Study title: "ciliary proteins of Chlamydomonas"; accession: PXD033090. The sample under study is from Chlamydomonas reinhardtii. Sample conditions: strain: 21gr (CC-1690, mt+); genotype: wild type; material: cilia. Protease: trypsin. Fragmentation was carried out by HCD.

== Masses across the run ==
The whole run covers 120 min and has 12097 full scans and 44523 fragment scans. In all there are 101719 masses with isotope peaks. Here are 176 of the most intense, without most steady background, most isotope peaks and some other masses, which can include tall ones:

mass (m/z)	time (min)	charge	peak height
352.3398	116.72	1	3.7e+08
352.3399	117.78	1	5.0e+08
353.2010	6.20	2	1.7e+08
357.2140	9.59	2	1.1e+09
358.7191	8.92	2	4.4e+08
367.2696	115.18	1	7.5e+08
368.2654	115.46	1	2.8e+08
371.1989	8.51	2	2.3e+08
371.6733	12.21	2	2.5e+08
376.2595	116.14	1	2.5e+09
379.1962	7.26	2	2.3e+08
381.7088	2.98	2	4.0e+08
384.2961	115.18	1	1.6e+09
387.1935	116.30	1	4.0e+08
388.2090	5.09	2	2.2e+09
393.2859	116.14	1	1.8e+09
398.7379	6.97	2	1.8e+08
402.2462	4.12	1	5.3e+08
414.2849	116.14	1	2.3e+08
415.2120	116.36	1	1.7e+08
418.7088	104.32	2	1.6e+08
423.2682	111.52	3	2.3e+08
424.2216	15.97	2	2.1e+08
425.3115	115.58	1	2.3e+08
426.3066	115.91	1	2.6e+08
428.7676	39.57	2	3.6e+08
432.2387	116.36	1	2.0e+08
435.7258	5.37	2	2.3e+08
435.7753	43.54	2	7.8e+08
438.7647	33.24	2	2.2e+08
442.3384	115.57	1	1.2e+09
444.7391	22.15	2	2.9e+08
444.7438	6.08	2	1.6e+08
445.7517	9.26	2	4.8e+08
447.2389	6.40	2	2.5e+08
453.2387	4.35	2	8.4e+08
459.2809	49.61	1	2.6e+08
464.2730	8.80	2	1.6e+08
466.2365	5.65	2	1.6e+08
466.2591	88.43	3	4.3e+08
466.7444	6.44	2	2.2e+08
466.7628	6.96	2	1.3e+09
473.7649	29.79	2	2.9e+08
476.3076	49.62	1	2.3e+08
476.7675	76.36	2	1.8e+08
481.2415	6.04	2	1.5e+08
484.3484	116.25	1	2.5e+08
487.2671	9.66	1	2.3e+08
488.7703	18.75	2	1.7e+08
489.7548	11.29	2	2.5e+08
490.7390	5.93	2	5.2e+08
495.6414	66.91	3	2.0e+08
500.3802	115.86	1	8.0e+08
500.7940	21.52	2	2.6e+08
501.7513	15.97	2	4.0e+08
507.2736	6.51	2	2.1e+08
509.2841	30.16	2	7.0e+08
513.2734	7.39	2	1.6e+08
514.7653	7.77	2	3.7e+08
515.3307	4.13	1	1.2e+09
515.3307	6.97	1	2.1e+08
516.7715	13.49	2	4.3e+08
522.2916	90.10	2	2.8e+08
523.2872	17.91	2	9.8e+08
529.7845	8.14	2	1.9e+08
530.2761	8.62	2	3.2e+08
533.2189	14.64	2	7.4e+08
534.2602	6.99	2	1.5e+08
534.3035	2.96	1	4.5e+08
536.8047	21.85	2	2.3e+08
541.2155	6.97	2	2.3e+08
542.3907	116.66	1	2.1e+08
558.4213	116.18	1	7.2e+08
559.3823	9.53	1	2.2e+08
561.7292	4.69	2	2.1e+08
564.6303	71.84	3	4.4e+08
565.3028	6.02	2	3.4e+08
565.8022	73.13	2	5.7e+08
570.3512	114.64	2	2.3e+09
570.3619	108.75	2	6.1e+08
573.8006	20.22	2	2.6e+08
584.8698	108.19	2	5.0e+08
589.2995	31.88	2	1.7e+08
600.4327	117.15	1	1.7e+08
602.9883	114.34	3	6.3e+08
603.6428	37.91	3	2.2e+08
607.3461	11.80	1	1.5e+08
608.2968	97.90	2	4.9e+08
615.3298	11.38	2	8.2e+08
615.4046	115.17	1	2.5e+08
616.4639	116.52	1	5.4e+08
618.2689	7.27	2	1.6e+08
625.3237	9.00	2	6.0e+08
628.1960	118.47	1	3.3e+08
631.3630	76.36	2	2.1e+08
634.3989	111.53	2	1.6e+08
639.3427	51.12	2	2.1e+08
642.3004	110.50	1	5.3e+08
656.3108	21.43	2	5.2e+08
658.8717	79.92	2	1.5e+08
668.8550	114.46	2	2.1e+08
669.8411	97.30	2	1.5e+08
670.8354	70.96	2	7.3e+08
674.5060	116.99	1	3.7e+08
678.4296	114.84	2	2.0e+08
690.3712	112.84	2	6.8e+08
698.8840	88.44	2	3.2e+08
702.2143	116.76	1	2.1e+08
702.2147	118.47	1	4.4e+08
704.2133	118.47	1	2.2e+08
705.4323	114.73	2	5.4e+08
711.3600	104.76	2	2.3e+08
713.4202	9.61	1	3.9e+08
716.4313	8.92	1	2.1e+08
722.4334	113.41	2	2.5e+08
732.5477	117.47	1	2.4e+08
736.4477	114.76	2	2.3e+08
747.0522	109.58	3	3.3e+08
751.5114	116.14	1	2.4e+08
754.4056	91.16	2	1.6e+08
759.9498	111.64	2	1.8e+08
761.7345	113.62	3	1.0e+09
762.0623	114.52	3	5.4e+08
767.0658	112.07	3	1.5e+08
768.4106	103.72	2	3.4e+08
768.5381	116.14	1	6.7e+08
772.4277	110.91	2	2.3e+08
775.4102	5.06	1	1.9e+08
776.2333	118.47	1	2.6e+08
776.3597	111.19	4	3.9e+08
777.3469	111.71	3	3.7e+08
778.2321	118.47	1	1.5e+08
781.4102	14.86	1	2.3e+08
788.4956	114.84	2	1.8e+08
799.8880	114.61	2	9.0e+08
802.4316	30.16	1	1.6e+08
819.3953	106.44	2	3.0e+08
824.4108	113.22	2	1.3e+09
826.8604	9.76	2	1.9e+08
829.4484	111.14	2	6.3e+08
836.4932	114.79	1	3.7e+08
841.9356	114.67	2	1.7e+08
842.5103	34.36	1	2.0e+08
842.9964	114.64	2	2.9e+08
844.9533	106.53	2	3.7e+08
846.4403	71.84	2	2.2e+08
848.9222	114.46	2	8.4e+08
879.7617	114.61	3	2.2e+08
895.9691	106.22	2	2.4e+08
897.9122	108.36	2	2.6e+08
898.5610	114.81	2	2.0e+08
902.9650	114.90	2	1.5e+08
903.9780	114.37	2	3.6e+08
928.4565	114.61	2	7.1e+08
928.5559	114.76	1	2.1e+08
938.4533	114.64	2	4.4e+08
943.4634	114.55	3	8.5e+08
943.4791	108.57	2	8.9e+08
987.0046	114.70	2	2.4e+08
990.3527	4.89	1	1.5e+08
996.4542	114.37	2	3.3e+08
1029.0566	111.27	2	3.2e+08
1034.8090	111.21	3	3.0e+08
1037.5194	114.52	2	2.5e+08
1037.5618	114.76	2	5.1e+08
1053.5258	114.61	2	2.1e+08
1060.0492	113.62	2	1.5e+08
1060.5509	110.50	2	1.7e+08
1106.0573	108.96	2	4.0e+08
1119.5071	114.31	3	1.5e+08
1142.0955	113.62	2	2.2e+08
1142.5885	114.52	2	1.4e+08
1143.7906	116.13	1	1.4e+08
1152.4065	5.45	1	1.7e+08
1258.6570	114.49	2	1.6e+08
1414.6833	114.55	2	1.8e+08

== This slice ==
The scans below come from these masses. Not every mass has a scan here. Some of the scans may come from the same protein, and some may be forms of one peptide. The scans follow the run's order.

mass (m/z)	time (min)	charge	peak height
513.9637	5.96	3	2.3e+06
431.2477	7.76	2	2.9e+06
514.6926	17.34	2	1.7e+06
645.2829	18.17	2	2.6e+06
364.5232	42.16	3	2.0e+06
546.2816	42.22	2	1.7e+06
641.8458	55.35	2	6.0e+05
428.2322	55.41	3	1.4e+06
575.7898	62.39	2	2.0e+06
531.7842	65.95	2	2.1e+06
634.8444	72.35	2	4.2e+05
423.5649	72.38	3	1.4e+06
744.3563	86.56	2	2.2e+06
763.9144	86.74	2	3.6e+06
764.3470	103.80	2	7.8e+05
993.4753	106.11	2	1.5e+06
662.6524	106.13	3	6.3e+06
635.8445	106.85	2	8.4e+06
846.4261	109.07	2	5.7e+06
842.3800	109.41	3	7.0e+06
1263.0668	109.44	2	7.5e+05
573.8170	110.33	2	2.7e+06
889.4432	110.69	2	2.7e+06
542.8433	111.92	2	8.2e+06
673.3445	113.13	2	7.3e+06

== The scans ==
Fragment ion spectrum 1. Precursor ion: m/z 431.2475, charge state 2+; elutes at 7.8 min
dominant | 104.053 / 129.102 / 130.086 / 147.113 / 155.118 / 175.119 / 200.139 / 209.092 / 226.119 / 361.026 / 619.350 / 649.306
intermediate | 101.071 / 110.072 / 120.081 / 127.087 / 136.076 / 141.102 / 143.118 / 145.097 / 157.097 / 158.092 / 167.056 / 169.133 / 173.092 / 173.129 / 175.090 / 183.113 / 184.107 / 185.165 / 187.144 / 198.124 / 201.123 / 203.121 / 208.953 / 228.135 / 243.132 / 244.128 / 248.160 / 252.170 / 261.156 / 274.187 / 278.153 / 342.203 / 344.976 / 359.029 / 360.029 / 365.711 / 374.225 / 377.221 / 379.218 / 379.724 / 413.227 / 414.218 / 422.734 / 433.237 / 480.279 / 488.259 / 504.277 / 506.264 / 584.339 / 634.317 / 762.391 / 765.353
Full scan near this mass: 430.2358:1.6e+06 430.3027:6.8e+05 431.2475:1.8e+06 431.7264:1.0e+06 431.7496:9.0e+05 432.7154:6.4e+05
Best candidate: NKLEVMK (secure, 99%)
Source protein: Dynein axonemal heavy chain 7 (CHLRE_05g244250v5, A0A2K3DSC5)
Fragment assignments:
- imm(M), 104.053
- y1-H2O, 129.102
- y1-NH3, 130.086
- y1, 147.113
- b2-NH3, 226.119
- y2, 278.153
- internal LEV, 342.203
- y6-NH3 2+, 365.711
- y6 2+, 374.225
- y3, 377.221
- precursor-NH3 2+, 422.734
- y4, 506.264
- b5, 584.339
- y5, 619.350

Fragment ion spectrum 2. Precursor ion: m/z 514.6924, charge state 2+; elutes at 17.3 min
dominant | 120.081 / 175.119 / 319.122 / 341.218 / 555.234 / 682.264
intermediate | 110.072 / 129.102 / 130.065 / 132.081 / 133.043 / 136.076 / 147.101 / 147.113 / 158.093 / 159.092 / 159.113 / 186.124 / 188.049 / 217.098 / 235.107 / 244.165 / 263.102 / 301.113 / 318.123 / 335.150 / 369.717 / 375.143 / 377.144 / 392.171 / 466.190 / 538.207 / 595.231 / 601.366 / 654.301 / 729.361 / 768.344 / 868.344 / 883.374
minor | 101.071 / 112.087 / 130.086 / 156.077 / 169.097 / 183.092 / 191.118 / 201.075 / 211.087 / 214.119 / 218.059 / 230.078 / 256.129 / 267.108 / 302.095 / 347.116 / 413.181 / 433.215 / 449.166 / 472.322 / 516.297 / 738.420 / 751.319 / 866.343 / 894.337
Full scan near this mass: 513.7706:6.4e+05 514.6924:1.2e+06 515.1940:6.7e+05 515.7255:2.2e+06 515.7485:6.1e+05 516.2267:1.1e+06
Best candidate: C(+57.02)WSEMC(+57.02)R (secure, 99%)
Source protein: Dynein axonemal heavy chain 7 (CHLRE_05g244250v5, A0A2K3DSC5)
Fragment assignments:
- imm(R-NH3), 112.087
- a1, 133.043
- y1-NH3, 158.093
- imm(W), 159.092
- y1, 175.119
- y2-NH3, 318.123
- a2, 319.122
- y2, 335.150
- b2, 347.116
- y3-NH3, 449.166
- y3, 466.190
- y4, 595.231
- y5, 682.264
- y6, 868.344

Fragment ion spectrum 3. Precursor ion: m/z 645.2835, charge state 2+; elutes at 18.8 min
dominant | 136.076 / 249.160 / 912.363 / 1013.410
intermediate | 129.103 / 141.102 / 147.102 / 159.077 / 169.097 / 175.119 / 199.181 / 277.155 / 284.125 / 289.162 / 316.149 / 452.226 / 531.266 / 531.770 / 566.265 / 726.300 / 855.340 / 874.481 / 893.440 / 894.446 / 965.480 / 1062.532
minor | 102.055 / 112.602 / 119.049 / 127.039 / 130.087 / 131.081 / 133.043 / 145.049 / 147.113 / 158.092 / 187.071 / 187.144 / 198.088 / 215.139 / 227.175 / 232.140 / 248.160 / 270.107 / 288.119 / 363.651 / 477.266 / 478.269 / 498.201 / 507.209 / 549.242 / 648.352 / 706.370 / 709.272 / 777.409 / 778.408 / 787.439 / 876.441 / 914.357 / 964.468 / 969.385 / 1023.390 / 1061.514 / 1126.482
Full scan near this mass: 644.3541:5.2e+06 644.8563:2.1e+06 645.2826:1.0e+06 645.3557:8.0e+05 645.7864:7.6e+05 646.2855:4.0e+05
Best candidate: YLTGEC(+57.02)NYGGR (secure, 99%)
Source protein: Dynein axonemal heavy chain 7 (CHLRE_05g244250v5, A0A2K3DSC5)
Fragment assignments:
- imm(E), 102.055
- internal TG-CO, 131.081
- imm(C(cam)), 133.043
- imm(Y), 136.076
- y1-NH3, 158.092
- internal TG, 159.077
- y1, 175.119
- internal GE, 187.071
- internal LT-CO, 187.144
- internal LT, 215.139
- y2, 232.140
- a2, 249.160
- internal TGE-H2O, 270.107
- b2, 277.155
- internal TGE, 288.119
- y3, 289.162
- y6 2+, 363.651
- y4, 452.226
- y9-H2O 2+, 498.201
- y9 2+, 507.209
- y5-NH3, 549.242
- y5, 566.265
- y6-NH3, 709.272
- y6, 726.300
- y7, 855.340
- y8, 912.363
- y9, 1013.410

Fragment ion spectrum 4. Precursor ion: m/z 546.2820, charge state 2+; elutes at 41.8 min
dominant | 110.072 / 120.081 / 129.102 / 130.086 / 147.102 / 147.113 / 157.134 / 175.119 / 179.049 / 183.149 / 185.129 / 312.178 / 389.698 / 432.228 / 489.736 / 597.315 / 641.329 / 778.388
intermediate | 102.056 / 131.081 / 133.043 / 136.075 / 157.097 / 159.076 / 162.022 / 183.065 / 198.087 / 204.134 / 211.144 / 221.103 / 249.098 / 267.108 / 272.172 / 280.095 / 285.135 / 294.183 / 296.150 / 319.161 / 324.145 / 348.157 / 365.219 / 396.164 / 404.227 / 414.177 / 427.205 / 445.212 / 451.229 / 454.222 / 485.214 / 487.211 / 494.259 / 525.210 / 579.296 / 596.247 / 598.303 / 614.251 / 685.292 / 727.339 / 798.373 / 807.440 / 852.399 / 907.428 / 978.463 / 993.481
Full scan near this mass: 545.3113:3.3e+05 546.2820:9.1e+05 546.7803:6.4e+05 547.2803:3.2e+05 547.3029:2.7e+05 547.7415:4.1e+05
Best candidate: LAEHFEAFK (secure, 99%)
Source protein: Dynein axonemal heavy chain 7 (CHLRE_05g244250v5, A0A2K3DSC5)
Fragment assignments:
- imm(E), 102.056
- imm(H), 110.072
- imm(F), 120.081
- y1-H2O, 129.102
- y1-NH3, 130.086
- y1, 147.113
- a2, 157.134
- b2, 185.129
- internal EH-H2O, 249.098
- internal EH, 267.108
- internal HF, 285.135
- y2, 294.183
- internal FEA, 348.157
- y3, 365.219
- y6 2+, 389.698
- internal EHF-H2O, 396.164
- internal EHF, 414.177
- y7-H2O 2+, 445.212
- b4, 451.229
- y7 2+, 454.222
- internal AEHF, 485.214
- y8 2+, 489.736
- y4, 494.259
- b5, 598.303
- y5, 641.329
- b6, 727.339
- y6, 778.388
- b7, 798.373
- y7, 907.428
- y8, 978.463

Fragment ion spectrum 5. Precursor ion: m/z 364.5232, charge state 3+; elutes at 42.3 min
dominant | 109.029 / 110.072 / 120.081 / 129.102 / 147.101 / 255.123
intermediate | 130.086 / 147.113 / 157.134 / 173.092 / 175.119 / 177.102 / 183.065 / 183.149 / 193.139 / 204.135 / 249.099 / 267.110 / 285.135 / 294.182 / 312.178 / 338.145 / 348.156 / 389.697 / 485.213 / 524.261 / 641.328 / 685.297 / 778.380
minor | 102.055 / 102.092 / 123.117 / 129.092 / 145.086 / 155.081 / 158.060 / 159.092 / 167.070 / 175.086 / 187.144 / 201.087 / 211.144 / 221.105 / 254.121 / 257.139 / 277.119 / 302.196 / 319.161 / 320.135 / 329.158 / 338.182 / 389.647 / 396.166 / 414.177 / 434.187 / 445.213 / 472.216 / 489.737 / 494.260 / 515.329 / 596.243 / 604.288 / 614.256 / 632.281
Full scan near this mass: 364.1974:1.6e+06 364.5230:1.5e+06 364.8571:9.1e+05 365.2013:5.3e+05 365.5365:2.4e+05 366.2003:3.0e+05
The same neutral mass as scan 4, in a different charge state and at about the same time. Recurring here: that scan's y1, y2, y4, y5, y6, y6 2+ and y8 2+.
Best candidate: LAEHFEAFK (secure, 99%)
Source protein: Dynein axonemal heavy chain 7 (CHLRE_05g244250v5, A0A2K3DSC5)
Fragment assignments:
- imm(E), 102.055
- imm(H), 110.072
- imm(F), 120.081
- y1-H2O, 129.102
- y1-NH3, 130.086
- y1, 147.113
- a2, 157.134
- y2, 294.182
- internal AEH-H2O, 320.135
- internal AEH, 338.145
- internal FEA, 348.156
- y6 2+, 389.697
- internal EHF-H2O, 396.166
- internal EHF, 414.177
- y7-H2O 2+, 445.213
- internal AEHF, 485.213
- y8 2+, 489.737
- y4, 494.260
- y5, 641.328
- y6, 778.380

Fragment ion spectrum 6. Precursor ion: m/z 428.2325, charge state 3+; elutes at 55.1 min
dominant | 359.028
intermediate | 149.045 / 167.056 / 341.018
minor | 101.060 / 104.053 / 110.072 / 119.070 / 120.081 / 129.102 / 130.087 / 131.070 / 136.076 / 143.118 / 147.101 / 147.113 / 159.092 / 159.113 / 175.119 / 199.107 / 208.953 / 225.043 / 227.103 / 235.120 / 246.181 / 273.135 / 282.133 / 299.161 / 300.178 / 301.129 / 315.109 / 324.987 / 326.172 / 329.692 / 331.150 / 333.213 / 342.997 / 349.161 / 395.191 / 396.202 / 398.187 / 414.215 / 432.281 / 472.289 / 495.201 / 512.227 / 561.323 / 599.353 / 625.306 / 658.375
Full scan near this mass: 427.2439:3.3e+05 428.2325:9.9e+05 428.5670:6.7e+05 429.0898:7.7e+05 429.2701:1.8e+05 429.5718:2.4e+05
Best candidate: NPHYLPEVSVK (secure, 99%)
Source protein: Dynein axonemal heavy chain 7 (CHLRE_05g244250v5, A0A2K3DSC5)
Fragment assignments:
- imm(H), 110.072
- y1-H2O, 129.102
- y1-NH3, 130.087
- imm(Y), 136.076
- y1, 147.113
- y2, 246.181
- y6 2+, 329.692
- b3-H2O, 331.150
- y3, 333.213
- b3, 349.161
- y4, 432.281
- b4-NH3, 495.201
- b4, 512.227
- y5, 561.323
- b5, 625.306
- y6, 658.375

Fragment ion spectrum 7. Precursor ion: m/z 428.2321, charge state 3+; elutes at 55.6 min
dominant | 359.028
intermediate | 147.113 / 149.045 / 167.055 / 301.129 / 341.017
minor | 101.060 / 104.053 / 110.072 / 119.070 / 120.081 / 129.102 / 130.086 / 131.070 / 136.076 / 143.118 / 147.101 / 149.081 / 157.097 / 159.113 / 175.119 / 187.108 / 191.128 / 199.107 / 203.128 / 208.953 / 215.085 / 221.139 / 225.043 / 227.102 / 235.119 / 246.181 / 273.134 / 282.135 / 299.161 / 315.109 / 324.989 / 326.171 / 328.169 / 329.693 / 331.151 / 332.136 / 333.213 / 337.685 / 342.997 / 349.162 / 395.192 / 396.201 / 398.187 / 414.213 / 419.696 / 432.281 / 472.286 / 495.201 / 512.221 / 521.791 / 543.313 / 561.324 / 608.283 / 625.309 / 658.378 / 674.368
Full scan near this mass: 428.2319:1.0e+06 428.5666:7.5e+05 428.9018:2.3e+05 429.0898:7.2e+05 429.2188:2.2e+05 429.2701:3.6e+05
The same precursor as scan 6. Recurring here: that scan's b5, y1, y2, y3, y4, y5, y6 and y6 2+.
Best candidate: NPHYLPEVSVK (secure, 99%)
Source protein: Dynein axonemal heavy chain 7 (CHLRE_05g244250v5, A0A2K3DSC5)
Fragment assignments:
- imm(H), 110.072
- y1-H2O, 129.102
- y1-NH3, 130.086
- imm(Y), 136.076
- y1, 147.113
- y2, 246.181
- y6 2+, 329.693
- b3-H2O, 331.151
- b3-NH3, 332.136
- y3, 333.213
- b3, 349.162
- y4, 432.281
- b4-NH3, 495.201
- b4, 512.221
- y5-H2O, 543.313
- y5, 561.324
- b5-NH3, 608.283
- b5, 625.309
- y6, 658.378

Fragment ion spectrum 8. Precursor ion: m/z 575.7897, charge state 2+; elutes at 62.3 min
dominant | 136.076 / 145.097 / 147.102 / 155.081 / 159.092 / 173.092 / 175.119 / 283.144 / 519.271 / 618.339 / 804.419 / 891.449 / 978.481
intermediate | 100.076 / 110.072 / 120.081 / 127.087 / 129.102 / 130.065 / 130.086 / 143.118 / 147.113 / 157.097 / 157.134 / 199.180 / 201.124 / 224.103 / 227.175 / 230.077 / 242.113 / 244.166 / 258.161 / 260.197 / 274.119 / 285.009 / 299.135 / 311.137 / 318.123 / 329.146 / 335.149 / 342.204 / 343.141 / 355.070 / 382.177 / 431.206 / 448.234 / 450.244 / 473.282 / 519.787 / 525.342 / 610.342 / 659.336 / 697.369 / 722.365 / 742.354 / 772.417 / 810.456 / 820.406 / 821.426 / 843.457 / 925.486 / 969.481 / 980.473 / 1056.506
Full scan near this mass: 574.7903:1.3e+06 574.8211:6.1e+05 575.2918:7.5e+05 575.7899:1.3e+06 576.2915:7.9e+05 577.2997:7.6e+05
Best candidate: ATSSWVALC(+57.02)R (secure, 99%)
Source protein: Dynein axonemal heavy chain 7 (CHLRE_05g244250v5, A0A2K3DSC5)
Fragment assignments:
- a2, 145.097
- b2-H2O, 155.081
- imm(W), 159.092
- b2, 173.092
- y1, 175.119
- b3-H2O, 242.113
- internal SW, 274.119
- y2-NH3, 318.123
- b4-H2O, 329.146
- y2, 335.149
- y3-NH3, 431.206
- y3, 448.234
- y4, 519.271
- y5, 618.339
- y6, 804.419
- y7, 891.449
- y8, 978.481

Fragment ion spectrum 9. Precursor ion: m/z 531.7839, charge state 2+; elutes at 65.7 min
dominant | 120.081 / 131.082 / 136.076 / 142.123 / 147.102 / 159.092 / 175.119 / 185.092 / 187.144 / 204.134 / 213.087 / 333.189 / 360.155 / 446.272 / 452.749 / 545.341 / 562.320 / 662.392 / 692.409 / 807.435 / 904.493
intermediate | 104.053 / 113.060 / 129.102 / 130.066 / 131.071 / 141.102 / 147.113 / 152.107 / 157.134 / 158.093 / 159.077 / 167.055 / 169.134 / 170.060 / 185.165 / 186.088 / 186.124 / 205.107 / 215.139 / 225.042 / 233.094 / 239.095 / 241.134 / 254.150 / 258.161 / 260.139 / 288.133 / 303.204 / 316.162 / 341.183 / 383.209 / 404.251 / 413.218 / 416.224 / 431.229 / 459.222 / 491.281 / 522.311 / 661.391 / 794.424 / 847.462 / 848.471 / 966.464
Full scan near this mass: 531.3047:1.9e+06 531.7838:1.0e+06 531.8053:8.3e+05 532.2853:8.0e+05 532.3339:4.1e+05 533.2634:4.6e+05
Best candidate: SAPDFVISAR (secure, 99%)
Source protein: Dynein axonemal heavy chain 7 (CHLRE_05g244250v5, A0A2K3DSC5)
Fragment assignments:
- imm(F), 120.081
- a2, 131.082
- y1-NH3, 158.093
- b2, 159.077
- y1, 175.119
- y3-NH3, 316.162
- y3, 333.189
- internal PDF, 360.155
- y4, 446.272
- y8 2+, 452.749
- internal PDFV, 459.222
- y5, 545.341
- y6, 692.409
- y7, 807.435
- y8, 904.493

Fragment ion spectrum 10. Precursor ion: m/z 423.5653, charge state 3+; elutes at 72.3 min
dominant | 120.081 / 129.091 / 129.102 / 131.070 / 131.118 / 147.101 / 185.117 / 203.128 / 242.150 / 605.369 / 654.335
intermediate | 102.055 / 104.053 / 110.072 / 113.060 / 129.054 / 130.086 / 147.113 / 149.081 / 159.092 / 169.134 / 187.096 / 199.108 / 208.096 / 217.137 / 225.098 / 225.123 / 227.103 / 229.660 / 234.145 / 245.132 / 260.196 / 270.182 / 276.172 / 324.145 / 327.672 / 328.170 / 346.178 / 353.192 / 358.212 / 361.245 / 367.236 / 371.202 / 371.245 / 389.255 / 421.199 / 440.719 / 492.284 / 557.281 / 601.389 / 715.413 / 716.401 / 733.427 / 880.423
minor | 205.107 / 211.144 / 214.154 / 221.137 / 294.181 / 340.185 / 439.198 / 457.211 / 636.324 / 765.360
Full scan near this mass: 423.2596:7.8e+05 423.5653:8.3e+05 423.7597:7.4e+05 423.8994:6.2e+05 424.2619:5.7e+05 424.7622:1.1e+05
Best candidate: FKLPEPWHSK (secure, 99%)
Source protein: Dynein axonemal heavy chain 7 (CHLRE_05g244250v5, A0A2K3DSC5)
Fragment assignments:
- imm(E), 102.055
- imm(H), 110.072
- imm(F), 120.081
- y1-H2O, 129.102
- y1-NH3, 130.086
- y1, 147.113
- imm(W), 159.092
- y2, 234.145
- b2, 276.172
- y5 2+, 327.672
- internal LPE, 340.185
- y3-H2O, 353.192
- y3, 371.202
- b3-H2O, 371.245
- b3, 389.255
- internal PWH, 421.199
- y7 2+, 440.719
- y4, 557.281
- y5-H2O, 636.324
- y5, 654.335
- y6-H2O, 765.360
- y7, 880.423
Looks chimeric with: IQLMTLK, charge 2, m/z 423.76; its peaks: b2 242.150, y2 260.196, y3 361.245, y4 492.284, y5 605.369, y6 733.427

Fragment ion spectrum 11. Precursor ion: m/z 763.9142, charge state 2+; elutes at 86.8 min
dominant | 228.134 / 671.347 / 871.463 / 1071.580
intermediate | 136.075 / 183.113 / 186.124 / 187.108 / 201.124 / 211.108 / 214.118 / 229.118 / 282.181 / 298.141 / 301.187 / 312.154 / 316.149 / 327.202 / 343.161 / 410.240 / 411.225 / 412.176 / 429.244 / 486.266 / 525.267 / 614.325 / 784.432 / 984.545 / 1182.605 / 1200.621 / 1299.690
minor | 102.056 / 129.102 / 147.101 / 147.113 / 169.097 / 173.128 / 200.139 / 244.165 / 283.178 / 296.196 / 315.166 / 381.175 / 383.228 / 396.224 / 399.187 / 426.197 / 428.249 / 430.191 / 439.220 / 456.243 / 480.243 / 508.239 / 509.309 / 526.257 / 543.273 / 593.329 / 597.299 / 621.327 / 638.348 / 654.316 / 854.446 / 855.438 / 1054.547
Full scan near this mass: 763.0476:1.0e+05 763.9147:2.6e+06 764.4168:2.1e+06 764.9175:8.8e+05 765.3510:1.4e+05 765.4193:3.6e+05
Best candidate: INVESISLGQGQGPK (secure, 99%)
Source protein: Dynein axonemal heavy chain 7 (CHLRE_05g244250v5, A0A2K3DSC5)
Fragment assignments:
- imm(E), 102.056
- y1-H2O, 129.102
- y1, 147.113
- internal SI-CO, 173.128
- internal SI-H2O, 183.113
- internal NV-CO, 186.124
- a2, 200.139
- internal SI, 201.124
- b2-NH3, 211.108
- internal NV, 214.118
- b2, 228.134
- internal VE, 229.118
- y2, 244.165
- y3-H2O, 283.178
- internal VES-H2O, 298.141
- y3, 301.187
- internal VES, 316.149
- b3, 327.202
- internal NVE, 343.161
- a4, 428.249
- y4, 429.244
- internal NVES, 430.191
- b4-NH3, 439.220
- b4, 456.243
- y5, 486.266
- b5-H2O, 525.267
- b5, 543.273
- y6-NH3, 597.299
- y6, 614.325
- b6-H2O, 638.348
- y7-NH3, 654.316
- y7, 671.347
- y8, 784.432
- y9, 871.463
- y10, 984.545
- y11-NH3, 1054.547
- y11, 1071.580
- y12-H2O, 1182.605
- y12, 1200.621
- y13, 1299.690

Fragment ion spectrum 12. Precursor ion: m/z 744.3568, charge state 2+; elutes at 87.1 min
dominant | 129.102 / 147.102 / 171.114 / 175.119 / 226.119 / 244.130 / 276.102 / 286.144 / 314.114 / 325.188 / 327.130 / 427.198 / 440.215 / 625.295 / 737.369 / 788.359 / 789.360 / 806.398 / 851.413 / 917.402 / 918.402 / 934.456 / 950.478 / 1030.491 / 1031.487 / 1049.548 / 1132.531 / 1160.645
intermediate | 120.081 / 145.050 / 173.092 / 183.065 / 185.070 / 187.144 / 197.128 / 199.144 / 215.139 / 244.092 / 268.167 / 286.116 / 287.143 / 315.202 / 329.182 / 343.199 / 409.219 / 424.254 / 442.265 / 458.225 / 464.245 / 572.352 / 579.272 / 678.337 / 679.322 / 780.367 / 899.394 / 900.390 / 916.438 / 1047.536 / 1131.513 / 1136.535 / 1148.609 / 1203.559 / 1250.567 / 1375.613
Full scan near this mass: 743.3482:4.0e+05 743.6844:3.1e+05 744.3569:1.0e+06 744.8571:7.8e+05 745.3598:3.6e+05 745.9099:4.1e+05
Best candidate: LGDATIEYSESFR (secure, 99%)
Source protein: Dynein axonemal heavy chain 7 (CHLRE_05g244250v5, A0A2K3DSC5)
Fragment assignments:
- imm(F), 120.081
- b2, 171.114
- y1, 175.119
- internal GDA, 244.092
- b3, 286.144
- y3, 409.219
- b5-H2O, 440.215
- b5, 458.225
- y5, 625.295
- y6, 788.359
- y7-H2O, 899.394
- y7-NH3, 900.390
- y7, 917.402
- y8, 1030.491
- y8 13C, 1031.487

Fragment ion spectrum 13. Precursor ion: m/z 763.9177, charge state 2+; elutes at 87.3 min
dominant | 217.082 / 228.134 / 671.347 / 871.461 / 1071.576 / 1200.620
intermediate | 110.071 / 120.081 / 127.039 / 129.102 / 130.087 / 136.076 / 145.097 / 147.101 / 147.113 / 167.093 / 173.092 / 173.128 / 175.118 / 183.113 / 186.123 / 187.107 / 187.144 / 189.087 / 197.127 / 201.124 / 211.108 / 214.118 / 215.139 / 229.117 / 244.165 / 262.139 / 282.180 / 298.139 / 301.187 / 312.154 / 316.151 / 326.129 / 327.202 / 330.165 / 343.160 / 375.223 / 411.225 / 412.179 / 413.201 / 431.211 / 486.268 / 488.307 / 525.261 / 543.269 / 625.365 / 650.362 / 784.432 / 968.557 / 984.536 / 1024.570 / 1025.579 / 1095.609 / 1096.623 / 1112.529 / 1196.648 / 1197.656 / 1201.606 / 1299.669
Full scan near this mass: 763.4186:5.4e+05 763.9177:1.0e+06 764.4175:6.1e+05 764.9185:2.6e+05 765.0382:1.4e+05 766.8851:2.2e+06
The same precursor as scan 11. Shared peaks include that scan's y3, y5, y7, y8, y9, y10, y11 and y12.
Best candidate: INVESISLGQGQGPK (secure, 99%)
Source protein: Dynein axonemal heavy chain 7 (CHLRE_05g244250v5, A0A2K3DSC5)
Fragment assignments:
- y1-H2O, 129.102
- y1-NH3, 130.087
- y1, 147.113
- internal SI-CO, 173.128
- internal SI-H2O, 183.113
- internal NV-CO, 186.123
- internal ES-CO, 189.087
- internal SI, 201.124
- b2-NH3, 211.108
- internal NV, 214.118
- internal ES, 217.082
- b2, 228.134
- internal VE, 229.117
- y2, 244.165
- internal VES-H2O, 298.139
- y3, 301.187
- internal ESI-H2O, 312.154
- internal VES, 316.151
- b3, 327.202
- internal ESI, 330.165
- internal NVE, 343.160
- y5, 486.268
- b5-H2O, 525.261
- y7, 671.347
- y8, 784.432
- y9, 871.461
- y10, 984.536
- y11, 1071.576
- y12, 1200.620

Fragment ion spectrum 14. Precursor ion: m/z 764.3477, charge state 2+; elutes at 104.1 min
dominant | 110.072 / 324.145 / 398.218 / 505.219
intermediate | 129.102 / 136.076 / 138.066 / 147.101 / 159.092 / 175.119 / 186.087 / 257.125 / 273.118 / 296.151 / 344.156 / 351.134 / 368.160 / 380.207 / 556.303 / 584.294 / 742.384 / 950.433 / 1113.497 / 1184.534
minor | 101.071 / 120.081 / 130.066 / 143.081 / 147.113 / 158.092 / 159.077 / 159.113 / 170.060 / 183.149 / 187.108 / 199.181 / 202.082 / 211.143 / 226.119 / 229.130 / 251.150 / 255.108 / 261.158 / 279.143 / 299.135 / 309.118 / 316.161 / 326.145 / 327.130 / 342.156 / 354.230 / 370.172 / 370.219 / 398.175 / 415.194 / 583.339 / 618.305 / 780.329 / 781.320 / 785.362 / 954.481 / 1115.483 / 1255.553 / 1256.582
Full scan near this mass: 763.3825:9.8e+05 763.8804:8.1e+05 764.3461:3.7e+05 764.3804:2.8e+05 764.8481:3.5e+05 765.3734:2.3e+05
Best candidate: ASNAAYGLC(+57.02)C(+57.02)WVR (secure, 99%)
Source protein: Dynein axonemal heavy chain 7 (CHLRE_05g244250v5, A0A2K3DSC5)
Fragment assignments:
- imm(Y), 136.076
- y1-NH3, 158.092
- b2, 159.077
- imm(W), 159.092
- y1, 175.119
- b3-H2O, 255.108
- internal NAA, 257.125
- b3, 273.118
- a4, 316.161
- b4-H2O, 326.145
- b4-NH3, 327.130
- b4, 344.156
- b5, 415.194
- y5, 780.329
- y7, 950.433
- y8, 1113.497
- y9, 1184.534

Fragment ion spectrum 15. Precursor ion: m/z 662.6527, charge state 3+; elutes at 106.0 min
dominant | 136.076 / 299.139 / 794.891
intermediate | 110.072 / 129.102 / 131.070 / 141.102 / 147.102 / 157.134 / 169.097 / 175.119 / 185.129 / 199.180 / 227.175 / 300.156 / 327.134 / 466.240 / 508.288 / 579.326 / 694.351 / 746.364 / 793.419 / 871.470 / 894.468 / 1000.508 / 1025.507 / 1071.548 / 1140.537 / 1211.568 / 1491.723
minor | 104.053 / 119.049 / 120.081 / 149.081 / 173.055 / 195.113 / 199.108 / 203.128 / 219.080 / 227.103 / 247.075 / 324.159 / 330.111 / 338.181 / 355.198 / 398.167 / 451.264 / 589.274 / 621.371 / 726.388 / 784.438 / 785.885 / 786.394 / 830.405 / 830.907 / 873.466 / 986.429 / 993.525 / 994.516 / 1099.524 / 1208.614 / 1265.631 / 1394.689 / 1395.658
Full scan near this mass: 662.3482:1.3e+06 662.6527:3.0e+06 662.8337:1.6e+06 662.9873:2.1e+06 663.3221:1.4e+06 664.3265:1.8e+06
Best candidate: YYAPPEGHAESYLGYIR (secure, 99%)
Source protein: Dynein axonemal heavy chain 7 (CHLRE_05g244250v5, A0A2K3DSC5)
Fragment assignments:
- imm(H), 110.072
- imm(Y), 136.076
- internal AP-CO, 141.102
- internal AP, 169.097
- y1, 175.119
- internal PP, 195.113
- internal PE-CO, 199.108
- internal PE, 227.103
- a2, 299.139
- b2, 327.134
- b3, 398.167
- y3, 451.264
- y4, 508.288
- internal PPEGHA, 589.274
- y5, 621.371
- y13 2+, 746.364
- y6, 784.438
- y14-H2O 2+, 785.885
- y14-H2O 2+ 13C, 786.394
- y14 2+, 794.891
- y15 2+, 830.405
- y15 2+ 13C, 830.907
- y7, 871.470
- b9, 986.429
- y8, 1000.508
- y9, 1071.548
- y10, 1208.614
- y11, 1265.631
- y12, 1394.689
- y13, 1491.723

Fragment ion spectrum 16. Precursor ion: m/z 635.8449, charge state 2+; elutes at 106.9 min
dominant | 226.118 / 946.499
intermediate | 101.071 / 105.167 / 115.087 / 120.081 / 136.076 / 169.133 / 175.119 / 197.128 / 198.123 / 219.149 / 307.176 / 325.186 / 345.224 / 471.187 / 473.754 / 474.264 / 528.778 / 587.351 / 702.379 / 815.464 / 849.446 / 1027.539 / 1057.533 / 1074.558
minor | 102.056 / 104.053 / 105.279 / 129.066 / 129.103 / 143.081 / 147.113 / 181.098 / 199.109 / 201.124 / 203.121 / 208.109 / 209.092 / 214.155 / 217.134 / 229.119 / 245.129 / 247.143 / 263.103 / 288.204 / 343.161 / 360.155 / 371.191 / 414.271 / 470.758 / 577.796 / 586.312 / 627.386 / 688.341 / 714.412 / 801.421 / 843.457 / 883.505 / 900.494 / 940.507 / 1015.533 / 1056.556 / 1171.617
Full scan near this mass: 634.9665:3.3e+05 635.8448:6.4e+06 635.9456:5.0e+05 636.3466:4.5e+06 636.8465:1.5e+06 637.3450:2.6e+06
Best candidate: VPQPFDIEAVR (secure, 99%)
Source protein: Dynein axonemal heavy chain 7 (CHLRE_05g244250v5, A0A2K3DSC5)
Fragment assignments:
- imm(Q), 101.071
- imm(E), 102.056
- imm(F), 120.081
- a2, 169.133
- y1, 175.119
- b2, 197.128
- internal PQ-CO, 198.123
- internal DI-CO, 201.124
- internal PF-CO, 217.134
- internal PQ, 226.118
- internal DI, 229.119
- internal PF, 245.129
- internal FD, 263.103
- b3-H2O, 307.176
- b3, 325.186
- y3, 345.224
- internal PFD, 360.155
- y8 2+, 473.754
- y4, 474.264
- y9-H2O 2+, 528.778
- y10-NH3 2+, 577.796
- y10 2+, 586.312
- y5, 587.351
- y6, 702.379
- y7, 849.446
- y8, 946.499
- y9-H2O, 1056.556
- y9-NH3, 1057.533
- y9, 1074.558
- y10, 1171.617
Looks chimeric with: AAIDVIC(+57.02)NPLGK, charge 2, m/z 635.85; its peaks: b2 143.081, y1 147.113, b4 371.191, y4 414.271, y6 688.341, y8 900.494

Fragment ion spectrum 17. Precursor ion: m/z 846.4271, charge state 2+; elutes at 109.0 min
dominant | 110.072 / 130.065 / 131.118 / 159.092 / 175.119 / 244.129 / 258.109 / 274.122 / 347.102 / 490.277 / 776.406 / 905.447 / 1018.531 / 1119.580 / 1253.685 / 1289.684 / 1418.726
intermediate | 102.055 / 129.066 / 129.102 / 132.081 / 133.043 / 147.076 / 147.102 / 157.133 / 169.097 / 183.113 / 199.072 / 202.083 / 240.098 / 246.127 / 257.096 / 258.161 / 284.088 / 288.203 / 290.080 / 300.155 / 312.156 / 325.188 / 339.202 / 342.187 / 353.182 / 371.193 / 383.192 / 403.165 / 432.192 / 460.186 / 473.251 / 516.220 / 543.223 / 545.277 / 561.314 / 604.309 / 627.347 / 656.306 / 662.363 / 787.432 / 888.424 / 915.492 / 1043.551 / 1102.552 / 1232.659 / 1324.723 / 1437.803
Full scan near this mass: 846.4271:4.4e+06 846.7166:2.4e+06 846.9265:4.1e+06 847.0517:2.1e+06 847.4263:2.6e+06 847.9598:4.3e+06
Best candidate: LC(+57.02)EGLTLENTAPAFR (secure, 99%)
Source protein: Dynein axonemal heavy chain 7 (CHLRE_05g244250v5, A0A2K3DSC5)
Fragment assignments:
- imm(E), 102.055
- imm(C(cam)), 133.043
- internal AP, 169.097
- y1, 175.119
- a2, 246.127
- b2, 274.122
- internal C(+57.02)E, 290.080
- internal EGL, 300.155
- internal C(+57.02)EG, 347.102
- b3, 403.165
- a4, 432.192
- b4, 460.186
- y4-NH3, 473.251
- y4, 490.277
- y5, 561.314
- b6-H2O, 656.306
- y6, 662.363
- y7, 776.406
- y8-NH3, 888.424
- y8, 905.447
- y9, 1018.531
- y10-NH3, 1102.552
- y10, 1119.580
- y11, 1232.659
- y12, 1289.684
- y13, 1418.726

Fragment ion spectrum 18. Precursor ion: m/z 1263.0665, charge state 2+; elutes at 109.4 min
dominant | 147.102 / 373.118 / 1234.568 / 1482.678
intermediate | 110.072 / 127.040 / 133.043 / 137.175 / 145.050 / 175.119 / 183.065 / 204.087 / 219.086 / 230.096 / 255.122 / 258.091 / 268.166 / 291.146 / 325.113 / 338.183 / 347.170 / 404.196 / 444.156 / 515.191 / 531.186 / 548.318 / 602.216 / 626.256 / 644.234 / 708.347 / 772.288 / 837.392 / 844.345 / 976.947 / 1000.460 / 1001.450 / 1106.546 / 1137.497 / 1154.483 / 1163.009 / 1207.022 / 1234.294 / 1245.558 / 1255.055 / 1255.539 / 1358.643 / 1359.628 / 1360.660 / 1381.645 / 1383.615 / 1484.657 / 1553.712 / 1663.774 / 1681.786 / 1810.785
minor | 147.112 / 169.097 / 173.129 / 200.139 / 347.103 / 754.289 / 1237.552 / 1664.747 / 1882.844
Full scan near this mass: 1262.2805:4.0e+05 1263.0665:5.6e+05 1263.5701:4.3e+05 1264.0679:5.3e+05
Best candidate: LSPC(+57.02)DAAEQATFPHYEC(+57.02)PLYR (secure, 99%)
Source protein: Dynein axonemal heavy chain 7 (CHLRE_05g244250v5, A0A2K3DSC5)
Fragment assignments:
- imm(H), 110.072
- imm(C(cam)), 133.043
- a2, 173.129
- y1, 175.119
- internal PC(+57.02)-CO, 230.096
- internal PC(+57.02), 258.091
- y2, 338.183
- internal C(+57.02)DA, 347.103
- internal PC(+57.02)D, 373.118
- internal PC(+57.02)DA, 444.156
- internal PC(+57.02)DAA, 515.191
- y4, 548.318
- b6-H2O, 626.256
- internal PC(+57.02)DAAE, 644.234
- y5, 708.347
- y6, 837.392
- b8, 844.345
- y16 2+, 976.947
- y7, 1000.460
- y8, 1137.497
- y19-NH3 2+, 1154.483
- y19 2+, 1163.009
- y9, 1234.568
- y10, 1381.645
- y11, 1482.678
- y12, 1553.712
- y13-H2O, 1663.774
- y13-NH3, 1664.747
- y13, 1681.786

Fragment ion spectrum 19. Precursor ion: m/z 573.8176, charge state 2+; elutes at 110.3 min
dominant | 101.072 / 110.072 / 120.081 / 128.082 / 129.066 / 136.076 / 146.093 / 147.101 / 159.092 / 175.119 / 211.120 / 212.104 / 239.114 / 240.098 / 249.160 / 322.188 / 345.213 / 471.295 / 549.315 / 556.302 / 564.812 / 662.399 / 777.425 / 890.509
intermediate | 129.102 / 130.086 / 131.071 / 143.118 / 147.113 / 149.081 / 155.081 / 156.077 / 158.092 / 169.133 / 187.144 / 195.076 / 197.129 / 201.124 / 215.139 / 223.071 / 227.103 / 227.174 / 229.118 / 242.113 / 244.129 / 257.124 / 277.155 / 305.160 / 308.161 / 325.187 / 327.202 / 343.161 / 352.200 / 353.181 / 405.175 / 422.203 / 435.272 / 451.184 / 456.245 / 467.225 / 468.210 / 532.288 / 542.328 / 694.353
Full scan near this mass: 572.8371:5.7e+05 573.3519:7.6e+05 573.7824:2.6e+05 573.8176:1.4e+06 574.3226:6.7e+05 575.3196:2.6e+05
Best candidate: QQLDLNLFR (secure, 99%)
Source protein: Dynein axonemal heavy chain 7 (CHLRE_05g244250v5, A0A2K3DSC5)
Fragment assignments:
- a1, 101.072
- imm(F), 120.081
- y1-NH3, 158.092
- y1, 175.119
- internal LD-CO, 201.124
- internal LD, 229.118
- b2-H2O, 239.114
- b2-NH3, 240.098
- b2, 257.124
- y2-NH3, 305.160
- y2, 322.188
- internal DLN, 343.161
- b3-H2O, 352.200
- b3-NH3, 353.181
- y3, 435.272
- internal LDLN, 456.245
- b4-H2O, 467.225
- b4-NH3, 468.210
- y4-NH3, 532.288
- y4, 549.315
- precursor-H2O 2+, 564.812
- y5, 662.399
- b6-H2O, 694.353
- y6, 777.425
- y7, 890.509

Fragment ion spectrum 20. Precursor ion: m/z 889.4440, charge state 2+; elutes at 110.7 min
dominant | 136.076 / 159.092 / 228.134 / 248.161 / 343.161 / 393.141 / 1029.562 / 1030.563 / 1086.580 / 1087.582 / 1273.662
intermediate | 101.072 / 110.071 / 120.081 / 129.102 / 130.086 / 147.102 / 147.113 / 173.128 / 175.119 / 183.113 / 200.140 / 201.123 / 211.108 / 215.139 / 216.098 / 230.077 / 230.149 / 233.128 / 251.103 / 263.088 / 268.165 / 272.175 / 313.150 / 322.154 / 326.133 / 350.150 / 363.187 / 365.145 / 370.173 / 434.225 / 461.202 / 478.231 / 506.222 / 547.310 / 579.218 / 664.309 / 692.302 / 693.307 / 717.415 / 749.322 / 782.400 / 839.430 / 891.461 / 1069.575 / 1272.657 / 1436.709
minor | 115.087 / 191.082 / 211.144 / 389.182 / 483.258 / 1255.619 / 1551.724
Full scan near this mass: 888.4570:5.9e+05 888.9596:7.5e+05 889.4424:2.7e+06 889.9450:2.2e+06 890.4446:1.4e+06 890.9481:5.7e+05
Best candidate: INDYWGPSQGLLADTK (secure, 99%)
Source protein: Dynein axonemal heavy chain 7 (CHLRE_05g244250v5, A0A2K3DSC5)
Fragment assignments:
- imm(Q), 101.072
- y1-H2O, 129.102
- y1-NH3, 130.086
- imm(Y), 136.076
- y1, 147.113
- imm(W), 159.092
- a2, 200.140
- b2-NH3, 211.108
- internal SQ, 216.098
- b2, 228.134
- internal ND, 230.077
- y2-H2O, 230.149
- y2, 248.161
- internal PSQ, 313.150
- internal YW-CO, 322.154
- b3-NH3, 326.133
- b3, 343.161
- internal YW, 350.150
- y3, 363.187
- internal GPSQ, 370.173
- internal NDY, 393.141
- y4, 434.225
- a4, 478.231
- internal PSQGL, 483.258
- b4, 506.222
- y5, 547.310
- internal NDYW, 579.218
- a5, 664.309
- b5, 692.302
- y7, 717.415
- b6, 749.322
- y10, 1029.562
- y10 13C, 1030.563
- y11, 1086.580
- y11 13C, 1087.582
- y12, 1272.657

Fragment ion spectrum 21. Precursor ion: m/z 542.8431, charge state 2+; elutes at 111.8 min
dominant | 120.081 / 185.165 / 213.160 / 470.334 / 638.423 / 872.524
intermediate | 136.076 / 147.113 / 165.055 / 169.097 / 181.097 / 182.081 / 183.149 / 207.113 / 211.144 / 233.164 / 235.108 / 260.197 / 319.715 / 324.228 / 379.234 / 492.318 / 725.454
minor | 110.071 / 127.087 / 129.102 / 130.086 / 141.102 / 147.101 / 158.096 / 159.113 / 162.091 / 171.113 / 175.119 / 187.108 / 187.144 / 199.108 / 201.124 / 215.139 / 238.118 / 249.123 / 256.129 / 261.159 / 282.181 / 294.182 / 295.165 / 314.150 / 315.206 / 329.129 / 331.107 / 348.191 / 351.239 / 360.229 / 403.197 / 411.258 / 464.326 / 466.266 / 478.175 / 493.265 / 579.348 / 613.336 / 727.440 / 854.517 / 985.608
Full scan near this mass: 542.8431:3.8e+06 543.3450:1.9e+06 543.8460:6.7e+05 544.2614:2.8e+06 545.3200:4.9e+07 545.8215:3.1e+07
Best candidate: VLFSPAPLIK (secure, 99%)
Source protein: Dynein axonemal heavy chain 7 (CHLRE_05g244250v5, A0A2K3DSC5)
Fragment assignments:
- imm(F), 120.081
- y1-H2O, 129.102
- y1-NH3, 130.086
- internal PA-CO, 141.102
- y1, 147.113
- internal PA, 169.097
- internal PL-CO, 183.149
- a2, 185.165
- internal FS-CO, 207.113
- internal PL, 211.144
- b2, 213.160
- internal LF-CO, 233.164
- internal FS, 235.108
- internal SPA-H2O, 238.118
- internal SPA, 256.129
- y2, 260.197
- internal LF, 261.159
- internal APL, 282.181
- y6 2+, 319.715
- internal PLI, 324.228
- internal LFS, 348.191
- b3, 360.229
- internal PAPL, 379.234
- internal FSPA, 403.197
- y4, 470.334
- internal PAPLI, 492.318
- y6, 638.423
- y7, 725.454
- y8-H2O, 854.517
- y8, 872.524
- y9, 985.608

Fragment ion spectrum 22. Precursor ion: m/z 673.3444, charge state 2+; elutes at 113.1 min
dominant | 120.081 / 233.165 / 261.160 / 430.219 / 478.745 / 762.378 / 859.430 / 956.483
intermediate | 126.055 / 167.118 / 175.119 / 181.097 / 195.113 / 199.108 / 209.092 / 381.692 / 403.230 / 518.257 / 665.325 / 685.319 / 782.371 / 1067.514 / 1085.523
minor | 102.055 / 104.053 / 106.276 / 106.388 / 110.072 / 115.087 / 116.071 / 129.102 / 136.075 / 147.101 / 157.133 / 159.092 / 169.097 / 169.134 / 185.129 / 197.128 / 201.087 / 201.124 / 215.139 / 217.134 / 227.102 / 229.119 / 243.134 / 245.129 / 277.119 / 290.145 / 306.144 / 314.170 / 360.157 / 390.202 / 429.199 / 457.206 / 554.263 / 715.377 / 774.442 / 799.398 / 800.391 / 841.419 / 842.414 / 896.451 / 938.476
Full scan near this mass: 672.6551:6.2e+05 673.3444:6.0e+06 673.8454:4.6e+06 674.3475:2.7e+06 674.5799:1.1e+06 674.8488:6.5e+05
Best candidate: FIEPPPFDLDR (secure, 99%)
Source protein: Dynein axonemal heavy chain 7 (CHLRE_05g244250v5, A0A2K3DSC5)
Fragment assignments:
- imm(E), 102.055
- imm(F), 120.081
- internal PP-CO, 167.118
- y1, 175.119
- internal PP, 195.113
- internal EP-CO, 199.108
- internal DL-CO, 201.124
- internal EP-H2O, 209.092
- internal IE-CO, 215.139
- internal PF-CO, 217.134
- internal EP, 227.102
- internal DL, 229.119
- a2, 233.165
- internal IE, 243.134
- internal PF, 245.129
- b2, 261.160
- y2, 290.145
- internal PFD, 360.157
- y6 2+, 381.692
- b3, 390.202
- y3, 403.230
- y7 2+, 430.219
- internal PPFD, 457.206
- y8 2+, 478.745
- y4, 518.257
- internal PPPFD, 554.263
- y5, 665.325
- internal PPFDLD, 685.319
- y6, 762.378
- y7-H2O, 841.419
- y7, 859.430
- y8-H2O, 938.476
- y8, 956.483
- y9-H2O, 1067.514
- y9, 1085.523

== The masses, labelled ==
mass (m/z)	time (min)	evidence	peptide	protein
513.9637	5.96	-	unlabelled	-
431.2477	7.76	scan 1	NKLEVMK	Dynein axonemal heavy chain 7 (A0A2K3DSC5)
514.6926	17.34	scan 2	C(+57.02)WSEMC(+57.02)R	Dynein axonemal heavy chain 7 (A0A2K3DSC5)
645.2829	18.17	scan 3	YLTGEC(+57.02)NYGGR	Dynein axonemal heavy chain 7 (A0A2K3DSC5)
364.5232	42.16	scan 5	LAEHFEAFK	Dynein axonemal heavy chain 7 (A0A2K3DSC5)
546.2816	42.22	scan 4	LAEHFEAFK	Dynein axonemal heavy chain 7 (A0A2K3DSC5)
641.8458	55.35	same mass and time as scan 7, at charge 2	NPHYLPEVSVK	Dynein axonemal heavy chain 7 (A0A2K3DSC5)
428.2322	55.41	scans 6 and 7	NPHYLPEVSVK	Dynein axonemal heavy chain 7 (A0A2K3DSC5)
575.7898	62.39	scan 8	ATSSWVALC(+57.02)R	Dynein axonemal heavy chain 7 (A0A2K3DSC5)
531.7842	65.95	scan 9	SAPDFVISAR	Dynein axonemal heavy chain 7 (A0A2K3DSC5)
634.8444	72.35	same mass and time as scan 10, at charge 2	FKLPEPWHSK	Dynein axonemal heavy chain 7 (A0A2K3DSC5)
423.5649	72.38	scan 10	FKLPEPWHSK	Dynein axonemal heavy chain 7 (A0A2K3DSC5)
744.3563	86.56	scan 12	LGDATIEYSESFR	Dynein axonemal heavy chain 7 (A0A2K3DSC5)
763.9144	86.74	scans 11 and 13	INVESISLGQGQGPK	Dynein axonemal heavy chain 7 (A0A2K3DSC5)
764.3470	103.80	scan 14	ASNAAYGLC(+57.02)C(+57.02)WVR	Dynein axonemal heavy chain 7 (A0A2K3DSC5)
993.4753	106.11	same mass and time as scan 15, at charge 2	YYAPPEGHAESYLGYIR	Dynein axonemal heavy chain 7 (A0A2K3DSC5)
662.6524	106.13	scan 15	YYAPPEGHAESYLGYIR	Dynein axonemal heavy chain 7 (A0A2K3DSC5)
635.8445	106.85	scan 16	VPQPFDIEAVR	Dynein axonemal heavy chain 7 (A0A2K3DSC5)
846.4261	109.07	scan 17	LC(+57.02)EGLTLENTAPAFR	Dynein axonemal heavy chain 7 (A0A2K3DSC5)
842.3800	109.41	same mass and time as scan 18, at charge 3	LSPC(+57.02)DAAEQATFPHYEC(+57.02)PLYR	Dynein axonemal heavy chain 7 (A0A2K3DSC5)
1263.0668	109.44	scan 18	LSPC(+57.02)DAAEQATFPHYEC(+57.02)PLYR	Dynein axonemal heavy chain 7 (A0A2K3DSC5)
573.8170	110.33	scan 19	QQLDLNLFR	Dynein axonemal heavy chain 7 (A0A2K3DSC5)
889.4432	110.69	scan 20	INDYWGPSQGLLADTK	Dynein axonemal heavy chain 7 (A0A2K3DSC5)
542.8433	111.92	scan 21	VLFSPAPLIK	Dynein axonemal heavy chain 7 (A0A2K3DSC5)
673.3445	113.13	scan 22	FIEPPPFDLDR	Dynein axonemal heavy chain 7 (A0A2K3DSC5)

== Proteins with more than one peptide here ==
- Scans 1, 2, 3, 4, 5, 6, 7, 8, 9, 10, 11, 12, 13, 14, 15, 16, 17, 18, 19, 20, 21 and 22: 19 peptides of Dynein axonemal heavy chain 7 (CHLRE_05g244250v5, A0A2K3DSC5). These scans cover residues 3010-3025, 3063-3075, 3206-3215, 3285-3291, 3343-3355, 3364-3374, 3573-3581, 3605-3620, 3645-3654, 3688-3698, 3732-3746, 3779-3793, 3883-3892, 3917-3927, 3962-3978, 4043-4053 and 4234-4264 of its 4309 residues.